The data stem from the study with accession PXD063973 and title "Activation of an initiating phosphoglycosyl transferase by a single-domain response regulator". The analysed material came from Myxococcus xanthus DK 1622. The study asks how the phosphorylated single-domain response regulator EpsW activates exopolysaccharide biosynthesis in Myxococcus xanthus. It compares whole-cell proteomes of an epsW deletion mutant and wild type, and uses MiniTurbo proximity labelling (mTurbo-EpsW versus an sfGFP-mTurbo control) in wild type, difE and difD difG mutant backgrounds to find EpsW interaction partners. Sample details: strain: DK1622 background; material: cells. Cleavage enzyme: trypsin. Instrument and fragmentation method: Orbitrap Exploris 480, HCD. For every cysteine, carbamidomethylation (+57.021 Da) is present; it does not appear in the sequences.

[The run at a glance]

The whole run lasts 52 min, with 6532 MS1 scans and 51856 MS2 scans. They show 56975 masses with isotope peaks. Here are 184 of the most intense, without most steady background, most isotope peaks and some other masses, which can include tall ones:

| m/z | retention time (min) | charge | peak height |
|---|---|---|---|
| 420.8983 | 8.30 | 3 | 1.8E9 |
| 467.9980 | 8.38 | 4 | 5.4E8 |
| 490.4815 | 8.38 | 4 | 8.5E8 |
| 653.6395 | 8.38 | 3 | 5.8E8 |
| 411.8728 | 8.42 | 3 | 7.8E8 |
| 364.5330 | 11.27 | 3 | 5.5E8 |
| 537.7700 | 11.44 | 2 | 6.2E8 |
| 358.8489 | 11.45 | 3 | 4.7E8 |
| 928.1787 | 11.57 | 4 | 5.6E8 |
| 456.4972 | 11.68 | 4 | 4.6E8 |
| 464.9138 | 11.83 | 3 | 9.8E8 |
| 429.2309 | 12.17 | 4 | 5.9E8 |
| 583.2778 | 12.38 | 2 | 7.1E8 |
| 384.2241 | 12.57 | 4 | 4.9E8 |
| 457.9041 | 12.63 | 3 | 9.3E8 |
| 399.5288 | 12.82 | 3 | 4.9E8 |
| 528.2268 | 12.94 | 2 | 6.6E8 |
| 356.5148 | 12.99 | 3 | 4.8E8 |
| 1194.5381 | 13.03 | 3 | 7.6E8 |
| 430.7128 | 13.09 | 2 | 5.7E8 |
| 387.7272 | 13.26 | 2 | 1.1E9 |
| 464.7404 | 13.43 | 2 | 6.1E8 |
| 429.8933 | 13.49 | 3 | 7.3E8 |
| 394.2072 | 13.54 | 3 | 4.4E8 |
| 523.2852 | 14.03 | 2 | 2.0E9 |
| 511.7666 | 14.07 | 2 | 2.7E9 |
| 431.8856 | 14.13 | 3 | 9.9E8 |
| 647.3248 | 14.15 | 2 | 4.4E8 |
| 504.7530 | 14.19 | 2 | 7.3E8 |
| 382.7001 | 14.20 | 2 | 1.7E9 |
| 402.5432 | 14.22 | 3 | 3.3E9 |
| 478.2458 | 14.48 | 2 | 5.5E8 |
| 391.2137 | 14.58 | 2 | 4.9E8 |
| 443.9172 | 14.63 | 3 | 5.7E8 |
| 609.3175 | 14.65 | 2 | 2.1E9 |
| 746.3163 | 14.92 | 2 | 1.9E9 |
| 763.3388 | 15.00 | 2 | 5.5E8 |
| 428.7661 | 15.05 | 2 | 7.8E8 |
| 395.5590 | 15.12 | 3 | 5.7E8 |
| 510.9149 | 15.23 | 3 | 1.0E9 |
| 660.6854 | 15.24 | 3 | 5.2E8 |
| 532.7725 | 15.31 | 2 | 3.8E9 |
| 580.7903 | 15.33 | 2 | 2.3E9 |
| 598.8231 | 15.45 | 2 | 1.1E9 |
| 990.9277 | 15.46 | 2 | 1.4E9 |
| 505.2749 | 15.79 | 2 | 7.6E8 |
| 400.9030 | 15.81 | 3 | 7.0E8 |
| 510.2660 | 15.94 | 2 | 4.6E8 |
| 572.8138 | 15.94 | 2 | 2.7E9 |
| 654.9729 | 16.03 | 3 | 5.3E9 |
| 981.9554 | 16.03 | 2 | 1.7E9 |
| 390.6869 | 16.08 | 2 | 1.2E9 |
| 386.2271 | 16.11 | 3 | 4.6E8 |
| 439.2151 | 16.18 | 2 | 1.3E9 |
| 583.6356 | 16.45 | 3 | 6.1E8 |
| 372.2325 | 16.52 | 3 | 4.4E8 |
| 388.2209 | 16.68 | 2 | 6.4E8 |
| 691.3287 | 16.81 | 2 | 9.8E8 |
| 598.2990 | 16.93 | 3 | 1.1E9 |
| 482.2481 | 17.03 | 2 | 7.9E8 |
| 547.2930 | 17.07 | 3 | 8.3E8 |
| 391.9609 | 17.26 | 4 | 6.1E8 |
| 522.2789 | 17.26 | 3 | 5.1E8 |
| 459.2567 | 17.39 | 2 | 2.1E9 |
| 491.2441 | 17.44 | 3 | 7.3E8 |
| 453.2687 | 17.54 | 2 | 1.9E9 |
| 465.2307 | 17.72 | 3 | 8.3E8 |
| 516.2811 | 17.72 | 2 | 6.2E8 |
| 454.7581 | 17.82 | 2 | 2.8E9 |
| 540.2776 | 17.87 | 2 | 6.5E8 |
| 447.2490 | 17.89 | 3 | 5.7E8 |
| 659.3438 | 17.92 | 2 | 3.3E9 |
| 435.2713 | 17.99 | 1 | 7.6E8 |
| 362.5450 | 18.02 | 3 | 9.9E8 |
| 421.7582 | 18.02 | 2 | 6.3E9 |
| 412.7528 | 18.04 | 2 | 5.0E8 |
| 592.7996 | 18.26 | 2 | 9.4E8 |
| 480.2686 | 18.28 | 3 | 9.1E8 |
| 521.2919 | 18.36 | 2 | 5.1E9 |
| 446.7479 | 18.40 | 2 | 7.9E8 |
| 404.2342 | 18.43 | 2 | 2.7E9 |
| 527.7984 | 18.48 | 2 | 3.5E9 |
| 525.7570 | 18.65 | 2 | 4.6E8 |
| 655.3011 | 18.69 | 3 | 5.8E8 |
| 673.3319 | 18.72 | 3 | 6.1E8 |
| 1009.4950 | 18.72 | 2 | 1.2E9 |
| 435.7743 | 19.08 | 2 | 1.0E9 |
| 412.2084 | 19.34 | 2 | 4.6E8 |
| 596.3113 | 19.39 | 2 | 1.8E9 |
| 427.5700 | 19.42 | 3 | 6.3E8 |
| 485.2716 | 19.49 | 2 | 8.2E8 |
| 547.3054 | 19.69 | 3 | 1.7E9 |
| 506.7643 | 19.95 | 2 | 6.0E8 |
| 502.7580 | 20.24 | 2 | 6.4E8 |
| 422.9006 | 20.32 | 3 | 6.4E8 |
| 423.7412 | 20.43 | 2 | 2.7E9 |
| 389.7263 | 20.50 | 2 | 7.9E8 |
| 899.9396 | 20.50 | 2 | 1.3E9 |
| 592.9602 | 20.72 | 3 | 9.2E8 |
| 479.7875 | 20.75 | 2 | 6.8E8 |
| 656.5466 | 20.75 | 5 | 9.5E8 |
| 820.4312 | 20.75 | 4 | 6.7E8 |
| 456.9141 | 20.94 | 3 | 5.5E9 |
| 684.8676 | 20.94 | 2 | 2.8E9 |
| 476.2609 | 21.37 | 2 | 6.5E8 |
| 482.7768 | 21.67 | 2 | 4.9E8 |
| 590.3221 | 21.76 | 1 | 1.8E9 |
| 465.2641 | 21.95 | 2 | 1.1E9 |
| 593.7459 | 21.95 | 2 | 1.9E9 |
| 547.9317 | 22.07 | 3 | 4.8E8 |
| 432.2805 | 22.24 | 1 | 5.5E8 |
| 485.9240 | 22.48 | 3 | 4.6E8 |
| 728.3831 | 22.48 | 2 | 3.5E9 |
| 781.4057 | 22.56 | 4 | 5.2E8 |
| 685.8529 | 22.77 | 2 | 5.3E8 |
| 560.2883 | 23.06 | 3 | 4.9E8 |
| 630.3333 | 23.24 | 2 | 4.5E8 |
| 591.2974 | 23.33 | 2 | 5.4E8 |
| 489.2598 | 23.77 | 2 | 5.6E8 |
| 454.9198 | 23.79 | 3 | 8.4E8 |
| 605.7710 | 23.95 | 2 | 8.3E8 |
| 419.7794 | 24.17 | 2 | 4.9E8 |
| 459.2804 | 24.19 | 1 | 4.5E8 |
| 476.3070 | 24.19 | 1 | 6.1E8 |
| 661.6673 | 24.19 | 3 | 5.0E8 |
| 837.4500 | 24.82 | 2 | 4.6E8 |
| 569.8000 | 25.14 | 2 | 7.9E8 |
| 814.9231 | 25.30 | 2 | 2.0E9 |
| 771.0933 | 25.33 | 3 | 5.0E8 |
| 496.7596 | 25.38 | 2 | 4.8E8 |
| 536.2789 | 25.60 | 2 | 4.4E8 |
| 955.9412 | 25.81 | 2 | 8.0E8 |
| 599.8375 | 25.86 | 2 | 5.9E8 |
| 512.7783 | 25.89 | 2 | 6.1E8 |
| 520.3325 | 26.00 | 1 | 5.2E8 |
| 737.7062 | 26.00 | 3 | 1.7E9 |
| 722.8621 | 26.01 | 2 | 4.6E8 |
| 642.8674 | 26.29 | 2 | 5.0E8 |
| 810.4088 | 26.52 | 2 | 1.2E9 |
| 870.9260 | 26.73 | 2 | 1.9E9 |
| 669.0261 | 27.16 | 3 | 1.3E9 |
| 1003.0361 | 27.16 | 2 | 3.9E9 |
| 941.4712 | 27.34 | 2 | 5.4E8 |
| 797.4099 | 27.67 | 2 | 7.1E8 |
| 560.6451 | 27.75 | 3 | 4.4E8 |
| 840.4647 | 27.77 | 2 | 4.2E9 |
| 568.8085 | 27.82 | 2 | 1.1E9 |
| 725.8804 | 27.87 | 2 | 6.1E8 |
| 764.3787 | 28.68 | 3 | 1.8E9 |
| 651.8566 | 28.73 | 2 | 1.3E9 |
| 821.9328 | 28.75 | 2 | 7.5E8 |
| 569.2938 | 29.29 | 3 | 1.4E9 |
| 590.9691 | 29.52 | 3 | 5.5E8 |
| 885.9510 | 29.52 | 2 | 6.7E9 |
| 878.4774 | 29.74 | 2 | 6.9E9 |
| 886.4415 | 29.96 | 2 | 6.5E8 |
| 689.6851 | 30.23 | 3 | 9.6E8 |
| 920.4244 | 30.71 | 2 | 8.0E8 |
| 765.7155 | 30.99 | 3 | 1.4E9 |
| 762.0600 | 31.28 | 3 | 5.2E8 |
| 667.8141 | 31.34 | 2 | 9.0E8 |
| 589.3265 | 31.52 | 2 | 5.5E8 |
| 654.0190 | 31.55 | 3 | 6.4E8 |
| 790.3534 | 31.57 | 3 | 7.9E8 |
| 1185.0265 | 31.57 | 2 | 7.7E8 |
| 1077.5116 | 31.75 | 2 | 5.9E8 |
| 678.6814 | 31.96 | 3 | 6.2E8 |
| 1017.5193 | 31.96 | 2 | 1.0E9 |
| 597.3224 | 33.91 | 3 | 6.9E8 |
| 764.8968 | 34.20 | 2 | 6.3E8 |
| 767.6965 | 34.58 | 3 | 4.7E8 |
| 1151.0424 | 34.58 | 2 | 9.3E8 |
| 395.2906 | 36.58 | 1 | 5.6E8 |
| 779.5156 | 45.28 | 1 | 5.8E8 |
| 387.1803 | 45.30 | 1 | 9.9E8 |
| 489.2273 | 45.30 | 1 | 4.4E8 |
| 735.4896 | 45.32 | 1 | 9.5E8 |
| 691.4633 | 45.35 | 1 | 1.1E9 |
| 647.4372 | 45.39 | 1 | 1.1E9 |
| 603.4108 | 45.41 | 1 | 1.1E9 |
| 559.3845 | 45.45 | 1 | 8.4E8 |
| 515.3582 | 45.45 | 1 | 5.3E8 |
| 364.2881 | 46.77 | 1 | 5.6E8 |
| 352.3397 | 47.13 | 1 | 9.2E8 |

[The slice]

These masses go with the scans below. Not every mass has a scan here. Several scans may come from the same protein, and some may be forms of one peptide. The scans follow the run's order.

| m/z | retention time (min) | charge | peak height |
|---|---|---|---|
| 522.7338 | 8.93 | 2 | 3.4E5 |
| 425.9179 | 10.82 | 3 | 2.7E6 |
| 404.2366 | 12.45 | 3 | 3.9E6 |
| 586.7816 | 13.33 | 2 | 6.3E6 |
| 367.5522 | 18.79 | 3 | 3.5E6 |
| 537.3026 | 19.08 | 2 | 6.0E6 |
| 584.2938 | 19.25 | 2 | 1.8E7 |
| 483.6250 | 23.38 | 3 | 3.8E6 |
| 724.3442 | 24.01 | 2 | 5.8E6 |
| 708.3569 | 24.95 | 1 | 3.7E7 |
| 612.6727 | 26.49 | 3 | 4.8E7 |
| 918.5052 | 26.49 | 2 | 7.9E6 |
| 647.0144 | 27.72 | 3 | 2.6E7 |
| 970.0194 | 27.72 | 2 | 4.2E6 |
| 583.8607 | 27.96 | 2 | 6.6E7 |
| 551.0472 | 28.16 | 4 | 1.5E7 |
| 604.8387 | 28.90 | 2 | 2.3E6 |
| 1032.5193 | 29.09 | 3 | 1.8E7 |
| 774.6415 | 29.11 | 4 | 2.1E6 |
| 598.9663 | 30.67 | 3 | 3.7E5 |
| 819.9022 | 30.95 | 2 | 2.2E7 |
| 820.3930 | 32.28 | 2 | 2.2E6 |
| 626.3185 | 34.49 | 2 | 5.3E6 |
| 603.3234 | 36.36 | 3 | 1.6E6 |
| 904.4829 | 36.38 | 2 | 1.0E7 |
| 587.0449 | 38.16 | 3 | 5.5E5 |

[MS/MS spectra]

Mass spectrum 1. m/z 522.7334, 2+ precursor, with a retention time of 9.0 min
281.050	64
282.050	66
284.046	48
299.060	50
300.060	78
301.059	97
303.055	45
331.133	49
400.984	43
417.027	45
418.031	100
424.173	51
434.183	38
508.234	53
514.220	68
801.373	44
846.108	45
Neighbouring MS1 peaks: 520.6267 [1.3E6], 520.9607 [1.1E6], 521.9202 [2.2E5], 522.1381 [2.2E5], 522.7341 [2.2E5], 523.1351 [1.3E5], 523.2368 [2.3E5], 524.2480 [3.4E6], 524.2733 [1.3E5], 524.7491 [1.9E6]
Fragment annotation: -
Putative peptide: not identified

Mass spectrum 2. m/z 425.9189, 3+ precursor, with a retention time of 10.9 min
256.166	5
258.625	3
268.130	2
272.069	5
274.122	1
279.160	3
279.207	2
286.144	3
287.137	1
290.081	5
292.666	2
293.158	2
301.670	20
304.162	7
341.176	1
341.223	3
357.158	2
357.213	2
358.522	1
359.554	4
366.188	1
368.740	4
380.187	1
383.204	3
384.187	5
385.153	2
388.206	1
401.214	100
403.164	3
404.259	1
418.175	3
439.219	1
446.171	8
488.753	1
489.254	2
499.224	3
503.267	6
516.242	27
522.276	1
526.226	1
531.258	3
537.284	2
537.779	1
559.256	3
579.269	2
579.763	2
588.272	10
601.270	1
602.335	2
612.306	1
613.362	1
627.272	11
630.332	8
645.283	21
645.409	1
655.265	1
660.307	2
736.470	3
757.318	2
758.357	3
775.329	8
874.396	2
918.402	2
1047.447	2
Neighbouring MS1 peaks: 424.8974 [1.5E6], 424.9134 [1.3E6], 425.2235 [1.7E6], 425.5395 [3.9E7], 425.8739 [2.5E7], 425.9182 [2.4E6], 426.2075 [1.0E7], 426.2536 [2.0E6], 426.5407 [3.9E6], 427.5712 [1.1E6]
Fragment annotation: 341.223: y3 | 359.554: y11³⁺ | 368.740: y7²⁺ | 404.259: y8²⁺ | 522.276: b6-H2O | 736.470: y7
Putative peptide: QAPATAPVAKPPK
Probability: 0.90
Alternatives: none
Protein: Iron-sulfur cluster assembly accessory protein (BHS09_25110, A0A4Y6CZA2)
Probable second peptide in the scan: VKECIEDPER/3 at m/z 425.54, with 304.162: y2 | 357.213: b3 | 401.214: y3 | 516.242: y4 | 630.332: b5 | 645.283: y5 | 874.396: b7 | 918.402: y7 | 1047.447: y8

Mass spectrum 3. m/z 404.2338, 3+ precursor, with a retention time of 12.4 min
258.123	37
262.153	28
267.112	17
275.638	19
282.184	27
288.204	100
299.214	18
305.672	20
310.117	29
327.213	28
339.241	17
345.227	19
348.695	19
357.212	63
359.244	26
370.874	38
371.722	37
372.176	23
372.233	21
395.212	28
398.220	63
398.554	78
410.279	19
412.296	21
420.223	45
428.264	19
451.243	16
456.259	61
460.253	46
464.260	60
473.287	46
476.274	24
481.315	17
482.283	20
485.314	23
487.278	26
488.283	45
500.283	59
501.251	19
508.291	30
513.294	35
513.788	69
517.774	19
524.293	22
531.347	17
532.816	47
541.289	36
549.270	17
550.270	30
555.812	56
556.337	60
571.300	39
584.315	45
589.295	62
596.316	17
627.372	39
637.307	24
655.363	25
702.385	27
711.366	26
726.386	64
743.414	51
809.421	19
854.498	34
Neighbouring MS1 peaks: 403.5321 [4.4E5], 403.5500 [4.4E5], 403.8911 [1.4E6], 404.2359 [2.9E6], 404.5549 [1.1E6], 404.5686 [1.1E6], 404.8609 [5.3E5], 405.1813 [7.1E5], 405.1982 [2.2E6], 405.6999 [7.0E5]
Fragment annotation: 282.184: int(PLA) | 299.214: a3 | 327.213: b3 | 339.241: int(KPL) | 357.212: y4 | 398.554: precursor-NH3³⁺ | 410.279: int(AKPL) | 428.264: a4 | 456.259: b4 | 476.274: b9²⁺ | 485.314: y5 | 524.293: b10-NH3²⁺ | 532.816: b10²⁺ | 556.337: y6 | 584.315: b5 | 627.372: y7 | 655.363: b6 | 726.386: b7 | 854.498: b8
Putative peptide: GRIEQAAKPLAG
Probability: 0.99
Alternatives: none
Protein: von Willebrand factor type A domain protein (MXAN_0776, Q1DE81)

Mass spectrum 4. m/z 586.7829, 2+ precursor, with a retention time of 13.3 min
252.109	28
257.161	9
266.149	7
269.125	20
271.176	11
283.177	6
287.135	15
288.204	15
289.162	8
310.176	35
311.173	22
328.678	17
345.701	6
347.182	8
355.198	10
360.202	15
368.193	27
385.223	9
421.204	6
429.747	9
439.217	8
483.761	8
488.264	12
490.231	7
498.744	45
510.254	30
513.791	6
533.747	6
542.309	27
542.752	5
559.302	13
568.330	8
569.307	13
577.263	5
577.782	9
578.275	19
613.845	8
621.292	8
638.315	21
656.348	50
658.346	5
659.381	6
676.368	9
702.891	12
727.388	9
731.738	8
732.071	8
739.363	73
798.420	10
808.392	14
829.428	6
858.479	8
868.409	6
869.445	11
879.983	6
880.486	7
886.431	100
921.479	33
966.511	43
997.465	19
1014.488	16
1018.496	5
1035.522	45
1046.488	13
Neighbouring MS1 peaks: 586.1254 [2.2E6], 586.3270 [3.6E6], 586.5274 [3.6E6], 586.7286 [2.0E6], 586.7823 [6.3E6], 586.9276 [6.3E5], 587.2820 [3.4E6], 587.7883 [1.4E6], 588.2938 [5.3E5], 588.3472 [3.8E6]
Fragment annotation: 269.125: b3-H2O | 287.135: b3 | 310.176: y2 | 421.204: y3-H2O | 439.217: y3 | 498.744: y8-H2O²⁺ | 510.254: y4 | 542.752: y9-NH3²⁺ | 577.782: precursor-H2O²⁺ | 578.275: precursor-NH3²⁺ | 621.292: y5-NH3 | 638.315: y5 | 739.363: y6 | 886.431: y7 | 997.465: y8-NH3 | 1014.488: y8
Putative peptide: ASQFTQAEYK
Probability: 0.99
Alternatives: none
Protein: Cyclic nucleotide-binding domain protein (MXAN_6249, Q1CYZ5)

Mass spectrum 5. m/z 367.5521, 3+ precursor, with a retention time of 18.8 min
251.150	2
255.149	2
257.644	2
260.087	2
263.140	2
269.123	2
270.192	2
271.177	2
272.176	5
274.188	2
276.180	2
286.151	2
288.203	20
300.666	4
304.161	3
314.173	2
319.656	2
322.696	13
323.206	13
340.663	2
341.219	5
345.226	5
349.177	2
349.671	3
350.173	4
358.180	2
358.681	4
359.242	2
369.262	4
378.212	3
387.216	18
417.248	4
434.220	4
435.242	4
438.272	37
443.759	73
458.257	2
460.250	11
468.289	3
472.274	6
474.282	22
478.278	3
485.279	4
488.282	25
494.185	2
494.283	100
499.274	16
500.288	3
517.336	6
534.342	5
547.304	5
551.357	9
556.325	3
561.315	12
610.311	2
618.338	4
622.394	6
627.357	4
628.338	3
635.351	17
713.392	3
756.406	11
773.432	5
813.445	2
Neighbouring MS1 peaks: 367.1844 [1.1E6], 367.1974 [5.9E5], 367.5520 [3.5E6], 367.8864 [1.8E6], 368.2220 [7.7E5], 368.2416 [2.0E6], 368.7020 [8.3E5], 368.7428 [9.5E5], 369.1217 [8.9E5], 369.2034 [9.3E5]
Fragment annotation: 270.192: int(LR) | 286.151: y2-H2O | 304.161: y2 | 314.173: int(IEA) | 322.696: y5²⁺ | 378.212: y6-H2O²⁺ | 387.216: y6²⁺ | 435.242: y7-NH3²⁺ | 443.759: y7²⁺ | 485.279: y8-H2O²⁺ | 494.283: y8²⁺ | 556.325: y4-NH3 | 627.357: y5-NH3 | 756.406: y6-NH3 | 773.432: y6
Putative peptide: LTIEALRER
Probability: 0.99
Alternatives: none
Protein: Cyclic nucleotide-binding domain protein (MXAN_6249, Q1CYZ5)

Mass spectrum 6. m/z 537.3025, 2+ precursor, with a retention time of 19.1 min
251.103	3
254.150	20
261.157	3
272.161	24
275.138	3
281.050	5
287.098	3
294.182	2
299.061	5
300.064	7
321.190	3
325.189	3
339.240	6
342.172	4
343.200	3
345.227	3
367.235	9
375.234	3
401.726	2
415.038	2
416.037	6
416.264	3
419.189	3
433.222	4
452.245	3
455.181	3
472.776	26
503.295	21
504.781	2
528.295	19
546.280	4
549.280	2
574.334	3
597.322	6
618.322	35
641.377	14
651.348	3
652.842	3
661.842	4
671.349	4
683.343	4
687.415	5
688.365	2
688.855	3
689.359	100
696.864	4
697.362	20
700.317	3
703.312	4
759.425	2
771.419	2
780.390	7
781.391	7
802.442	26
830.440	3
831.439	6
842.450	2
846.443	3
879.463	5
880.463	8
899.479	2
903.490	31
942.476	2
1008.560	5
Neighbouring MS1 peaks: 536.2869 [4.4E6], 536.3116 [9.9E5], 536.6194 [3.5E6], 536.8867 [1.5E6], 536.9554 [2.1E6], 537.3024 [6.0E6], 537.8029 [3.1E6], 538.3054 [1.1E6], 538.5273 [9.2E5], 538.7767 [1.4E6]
Fragment annotation: 254.150: b3-H2O | 272.161: b3 | 345.227: y3 | 367.235: b4-H2O | 401.726: y8²⁺ | 416.264: y4 | 452.245: y9²⁺ | 503.295: y5 | 528.295: precursor-H2O²⁺ | 618.322: y6 | 671.349: y7-H2O | 689.359: y7 | 802.442: y8 | 899.479: b10 | 903.490: y9
Putative peptide: GITIADSAVAR
Probability: 0.99
Alternatives: none
Protein: Iron-sulfur cluster assembly accessory protein (BHS09_25110, A0A4Y6CZA2)
Probable second peptide in the scan: TLAEGQKVEFEVTR/3 at m/z 536.29, with 375.234: y3 | 651.348: y5 | 780.390: y6 | 879.463: y7

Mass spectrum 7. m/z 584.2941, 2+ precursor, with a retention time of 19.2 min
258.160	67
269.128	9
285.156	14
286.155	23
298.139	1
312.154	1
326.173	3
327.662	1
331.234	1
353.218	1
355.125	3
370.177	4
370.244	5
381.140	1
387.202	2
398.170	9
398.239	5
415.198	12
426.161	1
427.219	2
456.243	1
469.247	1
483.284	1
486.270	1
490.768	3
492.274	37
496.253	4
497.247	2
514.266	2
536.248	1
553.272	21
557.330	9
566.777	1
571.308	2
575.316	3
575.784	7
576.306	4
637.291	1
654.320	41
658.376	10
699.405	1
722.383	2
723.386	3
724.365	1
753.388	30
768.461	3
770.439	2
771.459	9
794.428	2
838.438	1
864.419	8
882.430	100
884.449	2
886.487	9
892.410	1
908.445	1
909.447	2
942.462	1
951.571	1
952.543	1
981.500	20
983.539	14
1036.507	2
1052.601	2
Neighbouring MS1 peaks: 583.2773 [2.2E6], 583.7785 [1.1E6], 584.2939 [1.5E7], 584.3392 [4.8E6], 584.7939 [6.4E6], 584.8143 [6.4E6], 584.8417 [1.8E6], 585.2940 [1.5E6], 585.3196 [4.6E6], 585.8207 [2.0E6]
Fragment annotation: 258.160: a2 | 286.155: b2 | 327.662: y6²⁺ | 387.202: a3 | 415.198: b3 | 486.270: a4 | 496.253: y4 | 514.266: b4 | 536.248: y5-NH3 | 553.272: y5 | 575.784: precursor-NH3²⁺ | 637.291: y6-NH3 | 654.320: y6 | 753.388: y7 | 864.419: y8-H2O | 882.430: y8 | 981.500: y9
Putative peptide: WVEVTGGTYR
Probability: 0.99
Alternatives: none
Protein: Cyclic nucleotide-binding domain protein (MXAN_6249, Q1CYZ5)

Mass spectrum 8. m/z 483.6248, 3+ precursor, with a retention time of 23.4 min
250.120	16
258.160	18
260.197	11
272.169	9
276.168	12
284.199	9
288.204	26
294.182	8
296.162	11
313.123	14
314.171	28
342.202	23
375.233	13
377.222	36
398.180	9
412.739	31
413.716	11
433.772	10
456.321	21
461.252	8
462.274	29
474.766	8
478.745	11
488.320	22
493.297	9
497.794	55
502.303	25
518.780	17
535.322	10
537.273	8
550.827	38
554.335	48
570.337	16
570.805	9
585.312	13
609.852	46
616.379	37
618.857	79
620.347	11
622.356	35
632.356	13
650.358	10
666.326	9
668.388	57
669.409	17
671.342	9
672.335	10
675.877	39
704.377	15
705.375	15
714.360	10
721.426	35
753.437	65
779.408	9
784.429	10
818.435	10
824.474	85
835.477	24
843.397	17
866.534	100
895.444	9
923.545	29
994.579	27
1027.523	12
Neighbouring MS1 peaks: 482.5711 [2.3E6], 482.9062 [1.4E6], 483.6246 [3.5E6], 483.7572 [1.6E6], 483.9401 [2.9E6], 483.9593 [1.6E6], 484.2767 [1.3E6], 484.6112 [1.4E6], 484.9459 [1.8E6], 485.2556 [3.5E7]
Fragment annotation: 276.168: y2 | 284.199: int(LAV) | 296.162: int(ELA-H2O) | 314.171: int(ELA) | 342.202: b3 | 375.233: y3 | 377.222: y6²⁺ | 412.739: y7²⁺ | 462.274: y8²⁺ | 488.320: y4 | 497.794: y9²⁺ | 554.335: y10²⁺ | 609.852: y11-H2O²⁺ | 616.379: y5 | 618.857: y11²⁺ | 668.388: y12²⁺ | 753.437: y6 | 824.474: y7 | 923.545: y8 | 994.579: y9
Putative peptide: IVELAVAHQIVTR
Probability: 0.99
Alternatives: none
Protein: von Willebrand factor type A domain protein (MXAN_0776, Q1DE81)

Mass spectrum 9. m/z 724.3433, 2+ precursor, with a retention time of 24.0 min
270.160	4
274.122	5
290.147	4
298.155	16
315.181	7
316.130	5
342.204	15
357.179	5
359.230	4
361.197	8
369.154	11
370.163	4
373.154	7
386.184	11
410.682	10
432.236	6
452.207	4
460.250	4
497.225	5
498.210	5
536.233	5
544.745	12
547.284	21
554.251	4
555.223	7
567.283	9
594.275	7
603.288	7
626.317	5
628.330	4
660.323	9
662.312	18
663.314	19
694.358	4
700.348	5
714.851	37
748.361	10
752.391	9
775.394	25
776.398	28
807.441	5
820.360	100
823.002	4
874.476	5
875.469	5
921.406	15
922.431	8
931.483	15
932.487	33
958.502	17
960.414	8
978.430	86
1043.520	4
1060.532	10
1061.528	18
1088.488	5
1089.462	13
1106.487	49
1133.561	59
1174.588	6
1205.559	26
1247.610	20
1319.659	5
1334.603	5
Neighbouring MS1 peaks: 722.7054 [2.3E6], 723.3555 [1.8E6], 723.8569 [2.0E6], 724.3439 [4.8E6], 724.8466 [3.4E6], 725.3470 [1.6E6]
Fragment annotation: 342.204: b3 | 357.179: int(EVQ) | 361.197: y2 | 410.682: y6²⁺ | 432.236: y3 | 452.207: y7-H2O²⁺ | 544.745: y9-H2O²⁺ | 594.275: y10-H2O²⁺ | 603.288: y10²⁺ | 628.330: b6 | 820.360: y6 | 921.406: y7 | 960.414: y8-H2O | 978.430: y8 | 1088.488: y9-H2O | 1089.462: y9-NH3 | 1106.487: y9 | 1205.559: y10 | 1334.603: y11
Putative peptide: IEVQGTPCMAWR
Probability: 0.99
Alternatives: none
Protein: Cyclic nucleotide-binding domain protein (MXAN_6249, Q1CYZ5)

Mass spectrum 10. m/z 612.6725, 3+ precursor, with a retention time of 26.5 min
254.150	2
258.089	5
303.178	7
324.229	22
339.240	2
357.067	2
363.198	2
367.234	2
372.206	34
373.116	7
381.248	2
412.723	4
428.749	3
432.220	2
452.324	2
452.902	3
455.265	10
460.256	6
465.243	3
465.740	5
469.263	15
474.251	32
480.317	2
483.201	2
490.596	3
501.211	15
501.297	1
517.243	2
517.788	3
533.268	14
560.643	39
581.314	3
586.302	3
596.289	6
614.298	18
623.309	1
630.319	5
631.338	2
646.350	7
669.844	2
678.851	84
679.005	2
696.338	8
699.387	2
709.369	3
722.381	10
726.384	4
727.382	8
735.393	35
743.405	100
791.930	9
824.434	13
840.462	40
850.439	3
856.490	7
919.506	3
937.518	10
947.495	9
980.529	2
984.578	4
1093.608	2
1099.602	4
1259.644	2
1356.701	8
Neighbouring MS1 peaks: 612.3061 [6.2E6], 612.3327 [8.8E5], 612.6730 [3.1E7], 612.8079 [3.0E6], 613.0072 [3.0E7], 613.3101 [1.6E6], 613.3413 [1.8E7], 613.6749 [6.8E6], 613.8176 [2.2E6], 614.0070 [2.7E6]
Fragment annotation: 254.150: b3 | 258.089: int(PC) | 303.178: y2 | 324.229: int(PLL) | 339.240: a4 | 363.198: y6-H2O²⁺ | 367.234: b4 | 372.206: y6²⁺ | 373.116: int(PCD) | 428.749: y7²⁺ | 432.220: y3 | 452.324: a5 | 480.317: b5 | 501.211: int(PCDK) | 517.243: int(CDKI) | 533.268: y4 | 560.643: y14³⁺ | 581.314: int(PLLPC) | 614.298: int(PCDKI) | 630.319: y10²⁺ | 646.350: y5 | 669.844: y11-H2O²⁺ | 678.851: y11²⁺ | 696.338: int(PLLPCD) | 726.384: y6-NH3 | 735.393: y12²⁺ | 743.405: y6 | 791.930: y13²⁺ | 840.462: y14²⁺ | 856.490: y7 | 980.529: b9 | 984.578: y8 | 1093.608: b10 | 1099.602: y9 | 1259.644: y10 | 1356.701: y11
Putative peptide: GVPLLPCDKIPITEQR
Probability: 0.99
Alternatives: none
Protein: Cyclic nucleotide-binding domain protein (MXAN_6249, Q1CYZ5)

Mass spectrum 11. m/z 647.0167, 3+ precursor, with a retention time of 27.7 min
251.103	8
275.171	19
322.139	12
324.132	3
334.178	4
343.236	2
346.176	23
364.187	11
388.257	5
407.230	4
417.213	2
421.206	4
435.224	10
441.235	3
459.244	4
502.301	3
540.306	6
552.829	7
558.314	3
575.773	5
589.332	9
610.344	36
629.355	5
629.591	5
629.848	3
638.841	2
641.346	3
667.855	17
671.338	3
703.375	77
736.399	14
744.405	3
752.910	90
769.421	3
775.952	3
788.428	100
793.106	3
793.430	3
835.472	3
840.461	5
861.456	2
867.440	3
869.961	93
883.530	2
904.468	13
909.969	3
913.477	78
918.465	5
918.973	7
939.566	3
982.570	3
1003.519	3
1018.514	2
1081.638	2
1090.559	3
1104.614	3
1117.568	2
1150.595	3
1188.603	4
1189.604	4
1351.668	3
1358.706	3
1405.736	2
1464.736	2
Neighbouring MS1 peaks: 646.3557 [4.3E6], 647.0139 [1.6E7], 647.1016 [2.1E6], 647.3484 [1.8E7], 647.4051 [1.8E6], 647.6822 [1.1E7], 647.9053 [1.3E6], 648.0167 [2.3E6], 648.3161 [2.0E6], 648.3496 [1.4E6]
Fragment annotation: 251.103: int(SY) | 275.171: y3 | 322.139: int(SYA) | 334.178: int(YAV) | 346.176: b3-H2O | 364.187: b3 | 388.257: y4 | 407.230: a4 | 417.213: b4-H2O | 421.206: int(SYAV) | 435.224: b4 | 502.301: y5 | 552.829: y10²⁺ | 589.332: y6 | 610.344: y11²⁺ | 641.346: precursor-NH3³⁺ | 667.855: y12²⁺ | 703.375: y13²⁺ | 736.399: y7 | 752.910: y14²⁺ | 788.428: y15²⁺ | 835.472: y8 | 869.961: y16²⁺ | 904.468: y17-H2O²⁺ | 913.477: y17²⁺ | 1405.736: y13
Putative peptide: LSYAVADDRLVFSNIGAK
Probability: 0.99
Alternatives: none
Protein: Cyclic nucleotide-binding domain protein (MXAN_6249, Q1CYZ5)
Probable second peptide in the scan: AHDYALVHQDIAAVVEASRPVPVK/4 at m/z 647.10, with 324.132: b3 | 343.236: y3 | 982.570: y9 | 1081.638: y10

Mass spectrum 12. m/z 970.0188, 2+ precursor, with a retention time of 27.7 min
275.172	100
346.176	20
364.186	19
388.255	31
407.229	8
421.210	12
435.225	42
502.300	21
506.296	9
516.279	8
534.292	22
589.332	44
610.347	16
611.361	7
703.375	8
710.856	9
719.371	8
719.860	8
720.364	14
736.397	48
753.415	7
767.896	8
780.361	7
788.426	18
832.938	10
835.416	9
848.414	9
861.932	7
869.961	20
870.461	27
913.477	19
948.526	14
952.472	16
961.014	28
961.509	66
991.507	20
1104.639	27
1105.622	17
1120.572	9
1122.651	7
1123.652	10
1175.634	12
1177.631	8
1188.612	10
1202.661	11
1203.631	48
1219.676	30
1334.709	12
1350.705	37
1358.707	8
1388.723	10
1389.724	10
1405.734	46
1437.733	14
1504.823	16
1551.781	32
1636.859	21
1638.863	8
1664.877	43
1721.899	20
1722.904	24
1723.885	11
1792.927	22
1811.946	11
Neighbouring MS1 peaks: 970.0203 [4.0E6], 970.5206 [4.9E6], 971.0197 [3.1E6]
Same neutral mass as scan 11, at another charge and at about the same time. Recurring here: scan 11's y6, y7, y11²⁺, y13, y13²⁺, y15²⁺, y16²⁺ and y17²⁺.
Fragment annotation: 275.172: y3 | 346.176: b3-H2O | 364.186: b3 | 388.255: y4 | 407.229: a4 | 421.210: int(SYAV) | 435.225: b4 | 502.300: y5 | 506.296: a5 | 516.279: b5-H2O | 534.292: b5 | 589.332: y6 | 610.347: y11²⁺ | 703.375: y13²⁺ | 710.856: b13-NH3²⁺ | 719.371: b13²⁺ | 720.364: b7 | 736.397: y7 | 788.426: y15²⁺ | 832.938: b15²⁺ | 869.961: y16²⁺ | 870.461: y16²⁺ iso1 | 913.477: y17²⁺ | 961.014: precursor-H2O²⁺ | 961.509: precursor-NH3²⁺ | 1104.639: y10 | 1202.661: y11-NH3 | 1203.631: b11 | 1219.676: y11 | 1334.709: y12 | 1350.705: b12 | 1388.723: y13-NH3 | 1389.724: y13-NH3 iso1 | 1405.734: y13 | 1437.733: b13 | 1504.823: y14 | 1551.781: b14 | 1664.877: b15 | 1721.899: b16 | 1722.904: b16 iso1 | 1792.927: b17
Putative peptide: LSYAVADDRLVFSNIGAK
Probability: 0.99
Alternatives: none
Protein: Cyclic nucleotide-binding domain protein (MXAN_6249, Q1CYZ5)

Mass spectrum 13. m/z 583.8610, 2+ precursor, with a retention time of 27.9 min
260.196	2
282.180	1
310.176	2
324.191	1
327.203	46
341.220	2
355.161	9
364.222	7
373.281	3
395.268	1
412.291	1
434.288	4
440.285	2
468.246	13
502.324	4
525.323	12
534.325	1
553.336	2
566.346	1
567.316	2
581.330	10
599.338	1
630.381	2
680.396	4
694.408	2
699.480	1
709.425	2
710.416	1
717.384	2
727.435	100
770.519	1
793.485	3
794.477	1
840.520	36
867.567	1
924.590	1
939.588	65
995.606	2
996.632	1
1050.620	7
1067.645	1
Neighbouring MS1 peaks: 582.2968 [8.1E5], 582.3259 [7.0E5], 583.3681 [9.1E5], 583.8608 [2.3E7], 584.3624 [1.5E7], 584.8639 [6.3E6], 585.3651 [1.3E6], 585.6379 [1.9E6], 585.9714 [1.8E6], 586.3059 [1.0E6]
Fragment annotation: 260.196: y2 | 310.176: b3-NH3 | 327.203: b3 | 341.220: int(QVI) | 355.161: int(PQE) | 364.222: y6²⁺ | 373.281: y3 | 412.291: a4 | 440.285: b4 | 468.246: int(IPQE) | 502.324: y4 | 525.323: y9-H2O²⁺ | 534.325: y9²⁺ | 581.330: int(PQELL) | 630.381: y5 | 709.425: y6-H2O | 727.435: y6 | 840.520: y7 | 939.588: y8 | 1050.620: y9-NH3 | 1067.645: y9
Putative peptide: VQVIPQELLK
Probability: 0.99
Alternatives: none
Protein: Cyclic nucleotide-binding domain protein (MXAN_6249, Q1CYZ5)

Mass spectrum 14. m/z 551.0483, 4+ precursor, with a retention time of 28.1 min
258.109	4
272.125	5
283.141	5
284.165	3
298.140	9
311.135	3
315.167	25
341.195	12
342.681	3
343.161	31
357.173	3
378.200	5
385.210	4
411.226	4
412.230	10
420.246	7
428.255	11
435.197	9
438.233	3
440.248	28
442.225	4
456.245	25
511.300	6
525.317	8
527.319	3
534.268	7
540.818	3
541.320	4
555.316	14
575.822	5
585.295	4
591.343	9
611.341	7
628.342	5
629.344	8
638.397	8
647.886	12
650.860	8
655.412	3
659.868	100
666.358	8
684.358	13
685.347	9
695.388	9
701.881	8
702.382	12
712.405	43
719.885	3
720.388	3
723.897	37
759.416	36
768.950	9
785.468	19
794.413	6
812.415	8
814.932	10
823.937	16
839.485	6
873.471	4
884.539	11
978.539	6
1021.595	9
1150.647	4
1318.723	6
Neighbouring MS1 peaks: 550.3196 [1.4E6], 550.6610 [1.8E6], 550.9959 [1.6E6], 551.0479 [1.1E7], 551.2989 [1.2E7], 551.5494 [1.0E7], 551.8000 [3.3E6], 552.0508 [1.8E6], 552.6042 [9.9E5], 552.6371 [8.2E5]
Fragment annotation: 258.109: int(EAG) | 272.125: int(GDV) | 298.140: int(PAE) | 315.167: a4 | 341.195: y3 | 343.161: b4 | 385.210: int(GDVI) | 412.230: y4 | 435.197: int(PAEH) | 438.233: b5-H2O | 440.248: y12³⁺ | 456.245: b5 | 511.300: y9²⁺ | 525.317: y5 | 527.319: a6 | 534.268: int(PAEHV) | 555.316: b6 | 575.822: y10²⁺ | 611.341: y11²⁺ | 638.397: y6 | 650.860: y12-H2O²⁺ | 659.868: y12²⁺ | 684.358: b7 | 695.388: y13²⁺ | 723.897: y14²⁺ | 759.416: y15²⁺ | 785.468: y7 | 794.413: b9-H2O | 812.415: b9 | 814.932: y16-H2O²⁺ | 823.937: y16²⁺ | 873.471: y17²⁺ | 884.539: y8 | 1021.595: y9 | 1150.647: y10 | 1318.723: y12
Putative peptide: AGDVIVEAGAPAEHVFLLAHGK
Probability: 0.99
Alternatives: none
Protein: Cyclic nucleotide-binding domain protein (MXAN_6249, Q1CYZ5)

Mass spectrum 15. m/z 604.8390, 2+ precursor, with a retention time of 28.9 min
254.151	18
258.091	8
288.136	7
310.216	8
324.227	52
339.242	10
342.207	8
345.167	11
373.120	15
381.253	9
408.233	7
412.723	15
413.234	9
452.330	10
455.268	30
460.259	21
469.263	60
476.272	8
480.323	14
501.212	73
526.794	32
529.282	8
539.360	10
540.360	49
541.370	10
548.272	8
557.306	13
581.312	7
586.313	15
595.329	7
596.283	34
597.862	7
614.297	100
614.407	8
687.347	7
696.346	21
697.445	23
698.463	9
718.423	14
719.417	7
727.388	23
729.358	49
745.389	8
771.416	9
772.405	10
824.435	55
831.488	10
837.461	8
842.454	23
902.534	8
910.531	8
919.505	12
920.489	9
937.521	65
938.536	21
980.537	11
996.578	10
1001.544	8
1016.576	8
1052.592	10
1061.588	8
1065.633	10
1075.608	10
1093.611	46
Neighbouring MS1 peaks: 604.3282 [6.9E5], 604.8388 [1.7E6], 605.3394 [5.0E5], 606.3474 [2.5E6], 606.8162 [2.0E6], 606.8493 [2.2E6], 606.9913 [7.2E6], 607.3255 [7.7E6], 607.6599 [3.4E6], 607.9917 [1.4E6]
Compared with scan 10, the neutral mass is about 627.33 Da lighter. Recurring here: scan 10's b3, b5, b9 and b10. Shifted by that mass, divided by the ion's charge: scan 10's y11 to 729.358 (y6 here), y14²⁺ to 526.794 (y9²⁺ here).
Fragment annotation: 254.151: b3 | 258.091: int(PC) | 310.216: int(VPL) | 339.242: y3-H2O | 373.120: int(PCD) | 412.723: y7-H2O²⁺ | 452.330: a5 | 469.263: y8-H2O²⁺ | 480.323: b5 | 526.794: y9²⁺ | 581.312: int(PLLPC) | 614.297: y5-H2O | 696.346: int(PLLPCD) | 729.358: y6 | 824.435: y7-H2O | 842.454: y7 | 937.521: y8-H2O | 980.537: b9 | 1052.592: y9 | 1075.608: b10-H2O | 1093.611: b10
Putative peptide: GVPLLPCDKIP
Probability: 0.99
Alternatives: none
Protein: Cyclic nucleotide-binding domain protein (MXAN_6249, Q1CYZ5)

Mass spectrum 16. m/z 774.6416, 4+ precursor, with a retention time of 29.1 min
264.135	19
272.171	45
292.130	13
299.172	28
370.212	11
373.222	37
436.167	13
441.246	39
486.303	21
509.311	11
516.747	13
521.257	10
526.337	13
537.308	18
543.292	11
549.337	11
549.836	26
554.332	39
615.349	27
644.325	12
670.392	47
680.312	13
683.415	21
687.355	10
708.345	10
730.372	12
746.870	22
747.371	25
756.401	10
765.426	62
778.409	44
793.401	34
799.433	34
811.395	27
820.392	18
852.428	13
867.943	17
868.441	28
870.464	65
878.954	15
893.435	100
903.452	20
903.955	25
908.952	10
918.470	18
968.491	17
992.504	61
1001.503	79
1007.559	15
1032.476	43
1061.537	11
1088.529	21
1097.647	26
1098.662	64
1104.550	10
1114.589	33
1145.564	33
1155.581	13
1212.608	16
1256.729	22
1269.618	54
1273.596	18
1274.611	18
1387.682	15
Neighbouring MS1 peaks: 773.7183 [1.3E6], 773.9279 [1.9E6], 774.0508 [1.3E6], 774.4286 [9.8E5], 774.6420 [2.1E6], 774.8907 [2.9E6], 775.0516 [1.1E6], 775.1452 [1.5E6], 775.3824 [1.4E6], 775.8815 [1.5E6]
Fragment annotation: 272.171: y2 | 299.172: b3 | 370.212: b4 | 373.222: y3 | 441.246: b5 | 486.303: y4 | 526.337: a6 | 537.308: b6-NH3 | 554.332: b6 | 615.349: y5 | 687.355: b15²⁺ | 746.870: y13-H2O²⁺ | 747.371: y13-NH3²⁺ | 778.409: y6 | 793.401: b17²⁺ | 893.435: y7 | 992.504: y8 | 1155.581: y9 | 1212.608: y10 | 1269.618: y11
Putative peptide: LGQAAIPLAAGHSGEPDIQGGYVDYELTPR
Probability: 0.99
Alternatives: none
Protein: Cyclic nucleotide-binding domain protein (MXAN_6249, Q1CYZ5)

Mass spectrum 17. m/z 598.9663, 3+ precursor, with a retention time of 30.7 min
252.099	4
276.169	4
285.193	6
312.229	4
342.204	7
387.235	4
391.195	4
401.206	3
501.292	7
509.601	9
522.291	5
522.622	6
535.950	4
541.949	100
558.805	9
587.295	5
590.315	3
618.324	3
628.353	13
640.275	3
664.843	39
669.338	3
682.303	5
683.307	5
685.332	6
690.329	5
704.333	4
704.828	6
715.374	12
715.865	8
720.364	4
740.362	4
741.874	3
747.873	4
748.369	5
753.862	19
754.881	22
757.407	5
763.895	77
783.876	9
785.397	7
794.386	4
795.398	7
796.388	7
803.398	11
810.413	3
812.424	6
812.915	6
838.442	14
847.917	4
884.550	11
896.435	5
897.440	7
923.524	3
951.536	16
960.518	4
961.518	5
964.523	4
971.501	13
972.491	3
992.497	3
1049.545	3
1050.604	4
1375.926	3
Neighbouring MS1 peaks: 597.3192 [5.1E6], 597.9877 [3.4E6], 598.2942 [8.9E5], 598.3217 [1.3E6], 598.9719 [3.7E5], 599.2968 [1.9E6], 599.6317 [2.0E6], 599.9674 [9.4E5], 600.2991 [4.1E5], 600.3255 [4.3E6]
Fragment annotation: 252.099: b3-NH3 | 387.235: y6²⁺ | 501.292: y8²⁺ | 509.601: y13³⁺ | 541.949: y14³⁺ | 558.805: y9²⁺ | 664.843: y11²⁺ | 715.374: y12²⁺ | 763.895: y13²⁺ | 812.424: y14²⁺
Putative peptide: NGPPTPDDLDELLSRR
Probability: 0.90
Alternatives: none
Protein: Cyclic nucleotide-binding domain protein (MXAN_6249, Q1CYZ5)

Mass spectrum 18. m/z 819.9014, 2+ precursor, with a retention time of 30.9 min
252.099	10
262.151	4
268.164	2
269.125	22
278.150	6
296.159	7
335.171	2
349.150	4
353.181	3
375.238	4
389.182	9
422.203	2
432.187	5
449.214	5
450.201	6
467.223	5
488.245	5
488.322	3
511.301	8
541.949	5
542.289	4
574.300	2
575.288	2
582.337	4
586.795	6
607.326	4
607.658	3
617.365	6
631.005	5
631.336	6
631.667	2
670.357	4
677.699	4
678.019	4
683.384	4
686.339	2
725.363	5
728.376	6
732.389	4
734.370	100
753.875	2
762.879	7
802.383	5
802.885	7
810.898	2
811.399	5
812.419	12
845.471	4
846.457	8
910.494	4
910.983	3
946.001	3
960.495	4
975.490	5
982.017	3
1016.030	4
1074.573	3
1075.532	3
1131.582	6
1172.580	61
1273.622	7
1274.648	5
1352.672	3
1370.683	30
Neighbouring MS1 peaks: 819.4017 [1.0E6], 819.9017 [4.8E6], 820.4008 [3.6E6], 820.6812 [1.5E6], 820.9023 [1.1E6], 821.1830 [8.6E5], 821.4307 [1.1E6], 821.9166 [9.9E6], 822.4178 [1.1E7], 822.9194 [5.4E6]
Fragment annotation: 252.099: b3-NH3 | 262.151: y2 | 269.125: b3 | 278.150: int(PPT-H2O) | 296.159: int(PPT) | 349.150: b4-NH3 | 353.181: int(GPPT) | 375.238: y3 | 449.214: b5-H2O | 450.201: b5-NH3 | 467.223: b5 | 488.322: y4 | 586.795: y10²⁺ | 617.365: y5 | 725.363: y13-H2O²⁺ | 732.389: y6 | 734.370: y13²⁺ | 753.875: y14-H2O²⁺ | 762.879: y14²⁺ | 810.898: precursor-H2O²⁺ | 811.399: precursor-NH3²⁺ | 845.471: y7 | 960.495: y8 | 1075.532: y9 | 1172.580: y10 | 1273.622: y11 | 1352.672: y12-H2O | 1370.683: y12
Putative peptide: NGPPTPDDLDELLSR
Probability: 0.99
Alternatives: none
Protein: Cyclic nucleotide-binding domain protein (MXAN_6249, Q1CYZ5)
Probable second peptide in the scan: RGQGPETTIVHHAAPAPVAASVGVEYTAPAAPR/4 at m/z 820.43, with 511.301: y5 | 582.337: y6 | 683.384: y7 | 975.490: y9 | 1131.582: y11

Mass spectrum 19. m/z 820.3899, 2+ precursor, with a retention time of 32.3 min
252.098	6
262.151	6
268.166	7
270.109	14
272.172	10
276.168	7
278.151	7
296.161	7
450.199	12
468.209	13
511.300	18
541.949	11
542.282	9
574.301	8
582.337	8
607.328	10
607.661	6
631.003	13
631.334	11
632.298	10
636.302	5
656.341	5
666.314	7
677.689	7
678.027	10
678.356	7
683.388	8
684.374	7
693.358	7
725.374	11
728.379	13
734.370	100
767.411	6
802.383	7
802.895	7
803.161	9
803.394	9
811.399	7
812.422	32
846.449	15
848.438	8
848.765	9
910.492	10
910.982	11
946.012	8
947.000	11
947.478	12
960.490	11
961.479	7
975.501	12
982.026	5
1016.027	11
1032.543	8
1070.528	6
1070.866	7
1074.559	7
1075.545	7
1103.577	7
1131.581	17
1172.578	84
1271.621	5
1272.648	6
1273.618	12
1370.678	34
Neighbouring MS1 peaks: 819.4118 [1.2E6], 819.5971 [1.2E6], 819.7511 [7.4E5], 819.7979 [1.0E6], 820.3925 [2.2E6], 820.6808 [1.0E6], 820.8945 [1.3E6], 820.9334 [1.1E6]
Against scan 18, this peptide measures about 0.98 Da heavier. Shared peaks include scan 18's y2, y10, y11, y12 and y13²⁺. Moved by the same mass: that scan's b3 to 270.109, b5 to 468.209.
Fragment annotation: 252.098: b3-H2O | 262.151: y2 | 270.109: b3 | 278.151: int(PPT-H2O) | 296.161: int(PPT) | 450.199: b5-H2O | 468.209: b5 | 734.370: y13²⁺ | 1172.578: y10 | 1273.618: y11 | 1370.678: y12
Putative peptide: N(+0.98)GPPTPDDLDELLSR
Probability: 0.95
Alternatives: none
Protein: Cyclic nucleotide-binding domain protein (MXAN_6249, Q1CYZ5)

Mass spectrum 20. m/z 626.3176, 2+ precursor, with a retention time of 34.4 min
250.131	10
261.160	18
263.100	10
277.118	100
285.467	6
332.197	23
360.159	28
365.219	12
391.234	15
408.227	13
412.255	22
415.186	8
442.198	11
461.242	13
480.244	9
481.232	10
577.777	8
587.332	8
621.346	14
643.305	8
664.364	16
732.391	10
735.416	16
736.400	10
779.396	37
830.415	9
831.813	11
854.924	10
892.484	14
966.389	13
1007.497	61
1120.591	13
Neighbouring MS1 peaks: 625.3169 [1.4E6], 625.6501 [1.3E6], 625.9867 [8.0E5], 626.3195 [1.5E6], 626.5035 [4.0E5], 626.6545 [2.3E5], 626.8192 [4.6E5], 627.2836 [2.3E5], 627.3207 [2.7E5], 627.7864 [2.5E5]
Fragment annotation: 360.159: b3 | 365.219: y3 | 415.186: int(DLDA) | 480.244: y4 | 664.364: y6 | 779.396: y7 | 892.484: y8 | 1007.497: y9 | 1120.591: y10
Putative peptide: MLDLDALDFAK
Probability: 0.99
Alternatives: none
Protein: Histidine biosynthesis bifunctional protein HisIE (hisI, Q1D4M6)

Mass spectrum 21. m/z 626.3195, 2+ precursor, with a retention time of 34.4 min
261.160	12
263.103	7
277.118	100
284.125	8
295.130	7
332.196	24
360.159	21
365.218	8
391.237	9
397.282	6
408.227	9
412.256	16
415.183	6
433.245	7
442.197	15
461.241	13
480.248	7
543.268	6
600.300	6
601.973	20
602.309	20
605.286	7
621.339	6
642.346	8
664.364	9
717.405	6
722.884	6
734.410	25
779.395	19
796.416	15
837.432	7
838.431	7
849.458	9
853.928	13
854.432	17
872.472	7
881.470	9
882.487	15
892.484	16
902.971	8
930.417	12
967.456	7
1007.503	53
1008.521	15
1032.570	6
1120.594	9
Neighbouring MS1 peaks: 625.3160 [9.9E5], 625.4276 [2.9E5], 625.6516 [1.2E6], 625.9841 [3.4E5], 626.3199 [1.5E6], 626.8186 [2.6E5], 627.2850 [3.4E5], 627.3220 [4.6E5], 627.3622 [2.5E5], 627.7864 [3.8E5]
The same precursor as scan 20 and at about the same time. Recurring here: that scan's b3, y3, y4, y6, y7, y8, y9 and y10.
Fragment annotation: 360.159: b3 | 365.218: y3 | 415.183: int(DLDA) | 480.248: y4 | 664.364: y6 | 779.395: y7 | 892.484: y8 | 1007.503: y9 | 1120.594: y10
Putative peptide: MLDLDALDFAK
Probability: 0.99
Alternatives: none
Protein: Histidine biosynthesis bifunctional protein HisIE (hisI, Q1D4M6)

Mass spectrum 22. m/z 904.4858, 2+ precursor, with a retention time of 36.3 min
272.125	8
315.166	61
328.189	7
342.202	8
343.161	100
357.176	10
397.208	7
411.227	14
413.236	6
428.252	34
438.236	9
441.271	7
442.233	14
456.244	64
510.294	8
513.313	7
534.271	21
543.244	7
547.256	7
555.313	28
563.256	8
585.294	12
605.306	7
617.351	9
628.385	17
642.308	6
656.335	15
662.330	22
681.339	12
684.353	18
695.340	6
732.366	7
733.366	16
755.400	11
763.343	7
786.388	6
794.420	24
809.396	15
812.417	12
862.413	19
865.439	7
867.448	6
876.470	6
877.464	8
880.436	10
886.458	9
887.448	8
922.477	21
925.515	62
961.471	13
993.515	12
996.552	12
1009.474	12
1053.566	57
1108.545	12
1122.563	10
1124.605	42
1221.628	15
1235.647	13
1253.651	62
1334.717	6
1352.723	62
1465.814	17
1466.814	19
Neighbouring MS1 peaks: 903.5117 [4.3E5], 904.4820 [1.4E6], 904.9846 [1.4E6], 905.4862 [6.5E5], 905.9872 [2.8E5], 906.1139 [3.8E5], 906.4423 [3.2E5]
Against scan 14, the neutral mass is about 393.21 Da lighter. Recurring here: that scan's b4, b5, b6, b7 and b9. Moved by the same mass: that scan's y9 to 628.385 (y5 here), y12 to 925.515 (y8 here).
Fragment annotation: 272.125: int(GDV) | 315.166: a4 | 328.189: int(DVI) | 342.202: int(IVE) | 343.161: b4 | 357.176: int(VEAG) | 413.236: int(IVEA) | 428.252: a5 | 438.236: b5-H2O | 441.271: int(VIVE) | 456.244: b5 | 555.313: b6 | 628.385: y5 | 681.339: int(PAEHVF) | 684.353: b7 | 755.400: b8 | 812.417: b9 | 865.439: b10-H2O | 925.515: y8 | 996.552: y9 | 1053.566: y10 | 1124.605: y11 | 1235.647: y12-H2O | 1253.651: y12 | 1334.717: y13-H2O | 1352.723: y13 | 1465.814: y14 | 1466.814: y14 iso1
Putative peptide: AGDVIVEAGAPAEHVFLL
Probability: 0.90
Alternatives: none
Protein: Cyclic nucleotide-binding domain protein (MXAN_6249, Q1CYZ5)

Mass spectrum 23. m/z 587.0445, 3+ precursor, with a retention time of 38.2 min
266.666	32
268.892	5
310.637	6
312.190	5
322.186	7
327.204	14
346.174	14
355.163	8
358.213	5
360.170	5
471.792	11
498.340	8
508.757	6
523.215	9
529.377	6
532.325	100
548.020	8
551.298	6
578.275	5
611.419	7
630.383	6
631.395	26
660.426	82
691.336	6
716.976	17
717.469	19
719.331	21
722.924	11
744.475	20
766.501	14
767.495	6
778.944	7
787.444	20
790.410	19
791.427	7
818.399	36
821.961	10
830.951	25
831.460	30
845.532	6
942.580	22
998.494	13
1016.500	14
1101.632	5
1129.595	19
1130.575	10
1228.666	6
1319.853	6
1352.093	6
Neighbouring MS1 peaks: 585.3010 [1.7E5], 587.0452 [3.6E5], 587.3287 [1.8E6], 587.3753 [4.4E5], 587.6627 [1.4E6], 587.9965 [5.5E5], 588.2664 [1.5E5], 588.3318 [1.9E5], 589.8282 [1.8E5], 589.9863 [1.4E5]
Compared with scan 13, this peptide measures about 592.40 Da heavier. The peaks in common include that scan's b3. Moved by the same mass, divided by the ion's charge: that scan's y6 to 1319.853 (y11 here), y6²⁺ to 660.426 (y11²⁺ here).
Fragment annotation: 327.204: b3 | 355.163: int(PQE) | 498.340: y4 | 611.419: y5 | 631.395: b11²⁺ | 660.426: y11²⁺ | 716.976: y12²⁺ | 766.501: y13²⁺ | 1319.853: y11
Putative peptide: VQVIPQELLKLPLLR
Probability: 0.90
Alternatives: none
Protein: Cyclic nucleotide-binding domain protein (MXAN_6249, Q1CYZ5)

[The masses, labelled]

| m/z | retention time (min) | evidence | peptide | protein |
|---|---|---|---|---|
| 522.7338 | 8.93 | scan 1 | unknown | - |
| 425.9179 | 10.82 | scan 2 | QAPATAPVAKPPK | Iron-sulfur cluster assembly accessory protein (A0A4Y6CZA2) |
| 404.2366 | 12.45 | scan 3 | GRIEQAAKPLAG | von Willebrand factor type A domain protein (Q1DE81) |
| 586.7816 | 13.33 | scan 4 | ASQFTQAEYK | Cyclic nucleotide-binding domain protein (Q1CYZ5) |
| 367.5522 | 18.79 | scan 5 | LTIEALRER | Cyclic nucleotide-binding domain protein (Q1CYZ5) |
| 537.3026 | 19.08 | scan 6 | GITIADSAVAR | Iron-sulfur cluster assembly accessory protein (A0A4Y6CZA2) |
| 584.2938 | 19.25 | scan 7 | WVEVTGGTYR | Cyclic nucleotide-binding domain protein (Q1CYZ5) |
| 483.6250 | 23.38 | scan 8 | IVELAVAHQIVTR | von Willebrand factor type A domain protein (Q1DE81) |
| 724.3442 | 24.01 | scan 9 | IEVQGTPCMAWR | Cyclic nucleotide-binding domain protein (Q1CYZ5) |
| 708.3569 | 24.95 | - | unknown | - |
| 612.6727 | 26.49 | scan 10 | GVPLLPCDKIPITEQR | Cyclic nucleotide-binding domain protein (Q1CYZ5) |
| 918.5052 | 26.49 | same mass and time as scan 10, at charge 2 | GVPLLPCDKIPITEQR | Cyclic nucleotide-binding domain protein (Q1CYZ5) |
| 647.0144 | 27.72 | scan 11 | LSYAVADDRLVFSNIGAK | Cyclic nucleotide-binding domain protein (Q1CYZ5) |
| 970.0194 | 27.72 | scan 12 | LSYAVADDRLVFSNIGAK | Cyclic nucleotide-binding domain protein (Q1CYZ5) |
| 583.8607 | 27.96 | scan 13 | VQVIPQELLK | Cyclic nucleotide-binding domain protein (Q1CYZ5) |
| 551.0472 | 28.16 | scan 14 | AGDVIVEAGAPAEHVFLLAHGK | Cyclic nucleotide-binding domain protein (Q1CYZ5) |
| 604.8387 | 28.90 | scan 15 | GVPLLPCDKIP | Cyclic nucleotide-binding domain protein (Q1CYZ5) |
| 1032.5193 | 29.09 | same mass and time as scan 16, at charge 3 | LGQAAIPLAAGHSGEPDIQGGYVDYELTPR | Cyclic nucleotide-binding domain protein (Q1CYZ5) |
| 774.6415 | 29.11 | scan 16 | LGQAAIPLAAGHSGEPDIQGGYVDYELTPR | Cyclic nucleotide-binding domain protein (Q1CYZ5) |
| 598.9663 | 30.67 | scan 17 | NGPPTPDDLDELLSRR | Cyclic nucleotide-binding domain protein (Q1CYZ5) |
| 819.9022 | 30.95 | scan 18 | NGPPTPDDLDELLSR | Cyclic nucleotide-binding domain protein (Q1CYZ5) |
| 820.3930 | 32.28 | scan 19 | N(+0.98)GPPTPDDLDELLSR | Cyclic nucleotide-binding domain protein (Q1CYZ5) |
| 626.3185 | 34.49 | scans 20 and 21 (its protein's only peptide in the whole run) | MLDLDALDFAK | hisI (rests on one peptide) |
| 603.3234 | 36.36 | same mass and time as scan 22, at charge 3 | AGDVIVEAGAPAEHVFLL | Cyclic nucleotide-binding domain protein (Q1CYZ5) |
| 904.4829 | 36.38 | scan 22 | AGDVIVEAGAPAEHVFLL | Cyclic nucleotide-binding domain protein (Q1CYZ5) |
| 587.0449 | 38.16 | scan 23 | VQVIPQELLKLPLLR | Cyclic nucleotide-binding domain protein (Q1CYZ5) |

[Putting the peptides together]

- Scans 2 and 6: 2 peptides of Iron-sulfur cluster assembly accessory protein (BHS09_25110, A0A4Y6CZA2). These scans cover residues 13-36 of its 132 residues.
- Scans 3 and 8: 2 peptides of von Willebrand factor type A domain protein (MXAN_0776, Q1DE81). These scans cover residues 554-566 and 828-839 of its 860 residues.
- Scans 4, 5, 7, 9, 10, 11, 12, 13, 14, 15, 16, 17, 18, 19, 22 and 23: 14 peptides of Cyclic nucleotide-binding domain protein (MXAN_6249, Q1CYZ5). These scans cover residues 48-57, 62-94, 107-138, 222-251, 285-293, 320-335 and 365-392 of its 465 residues.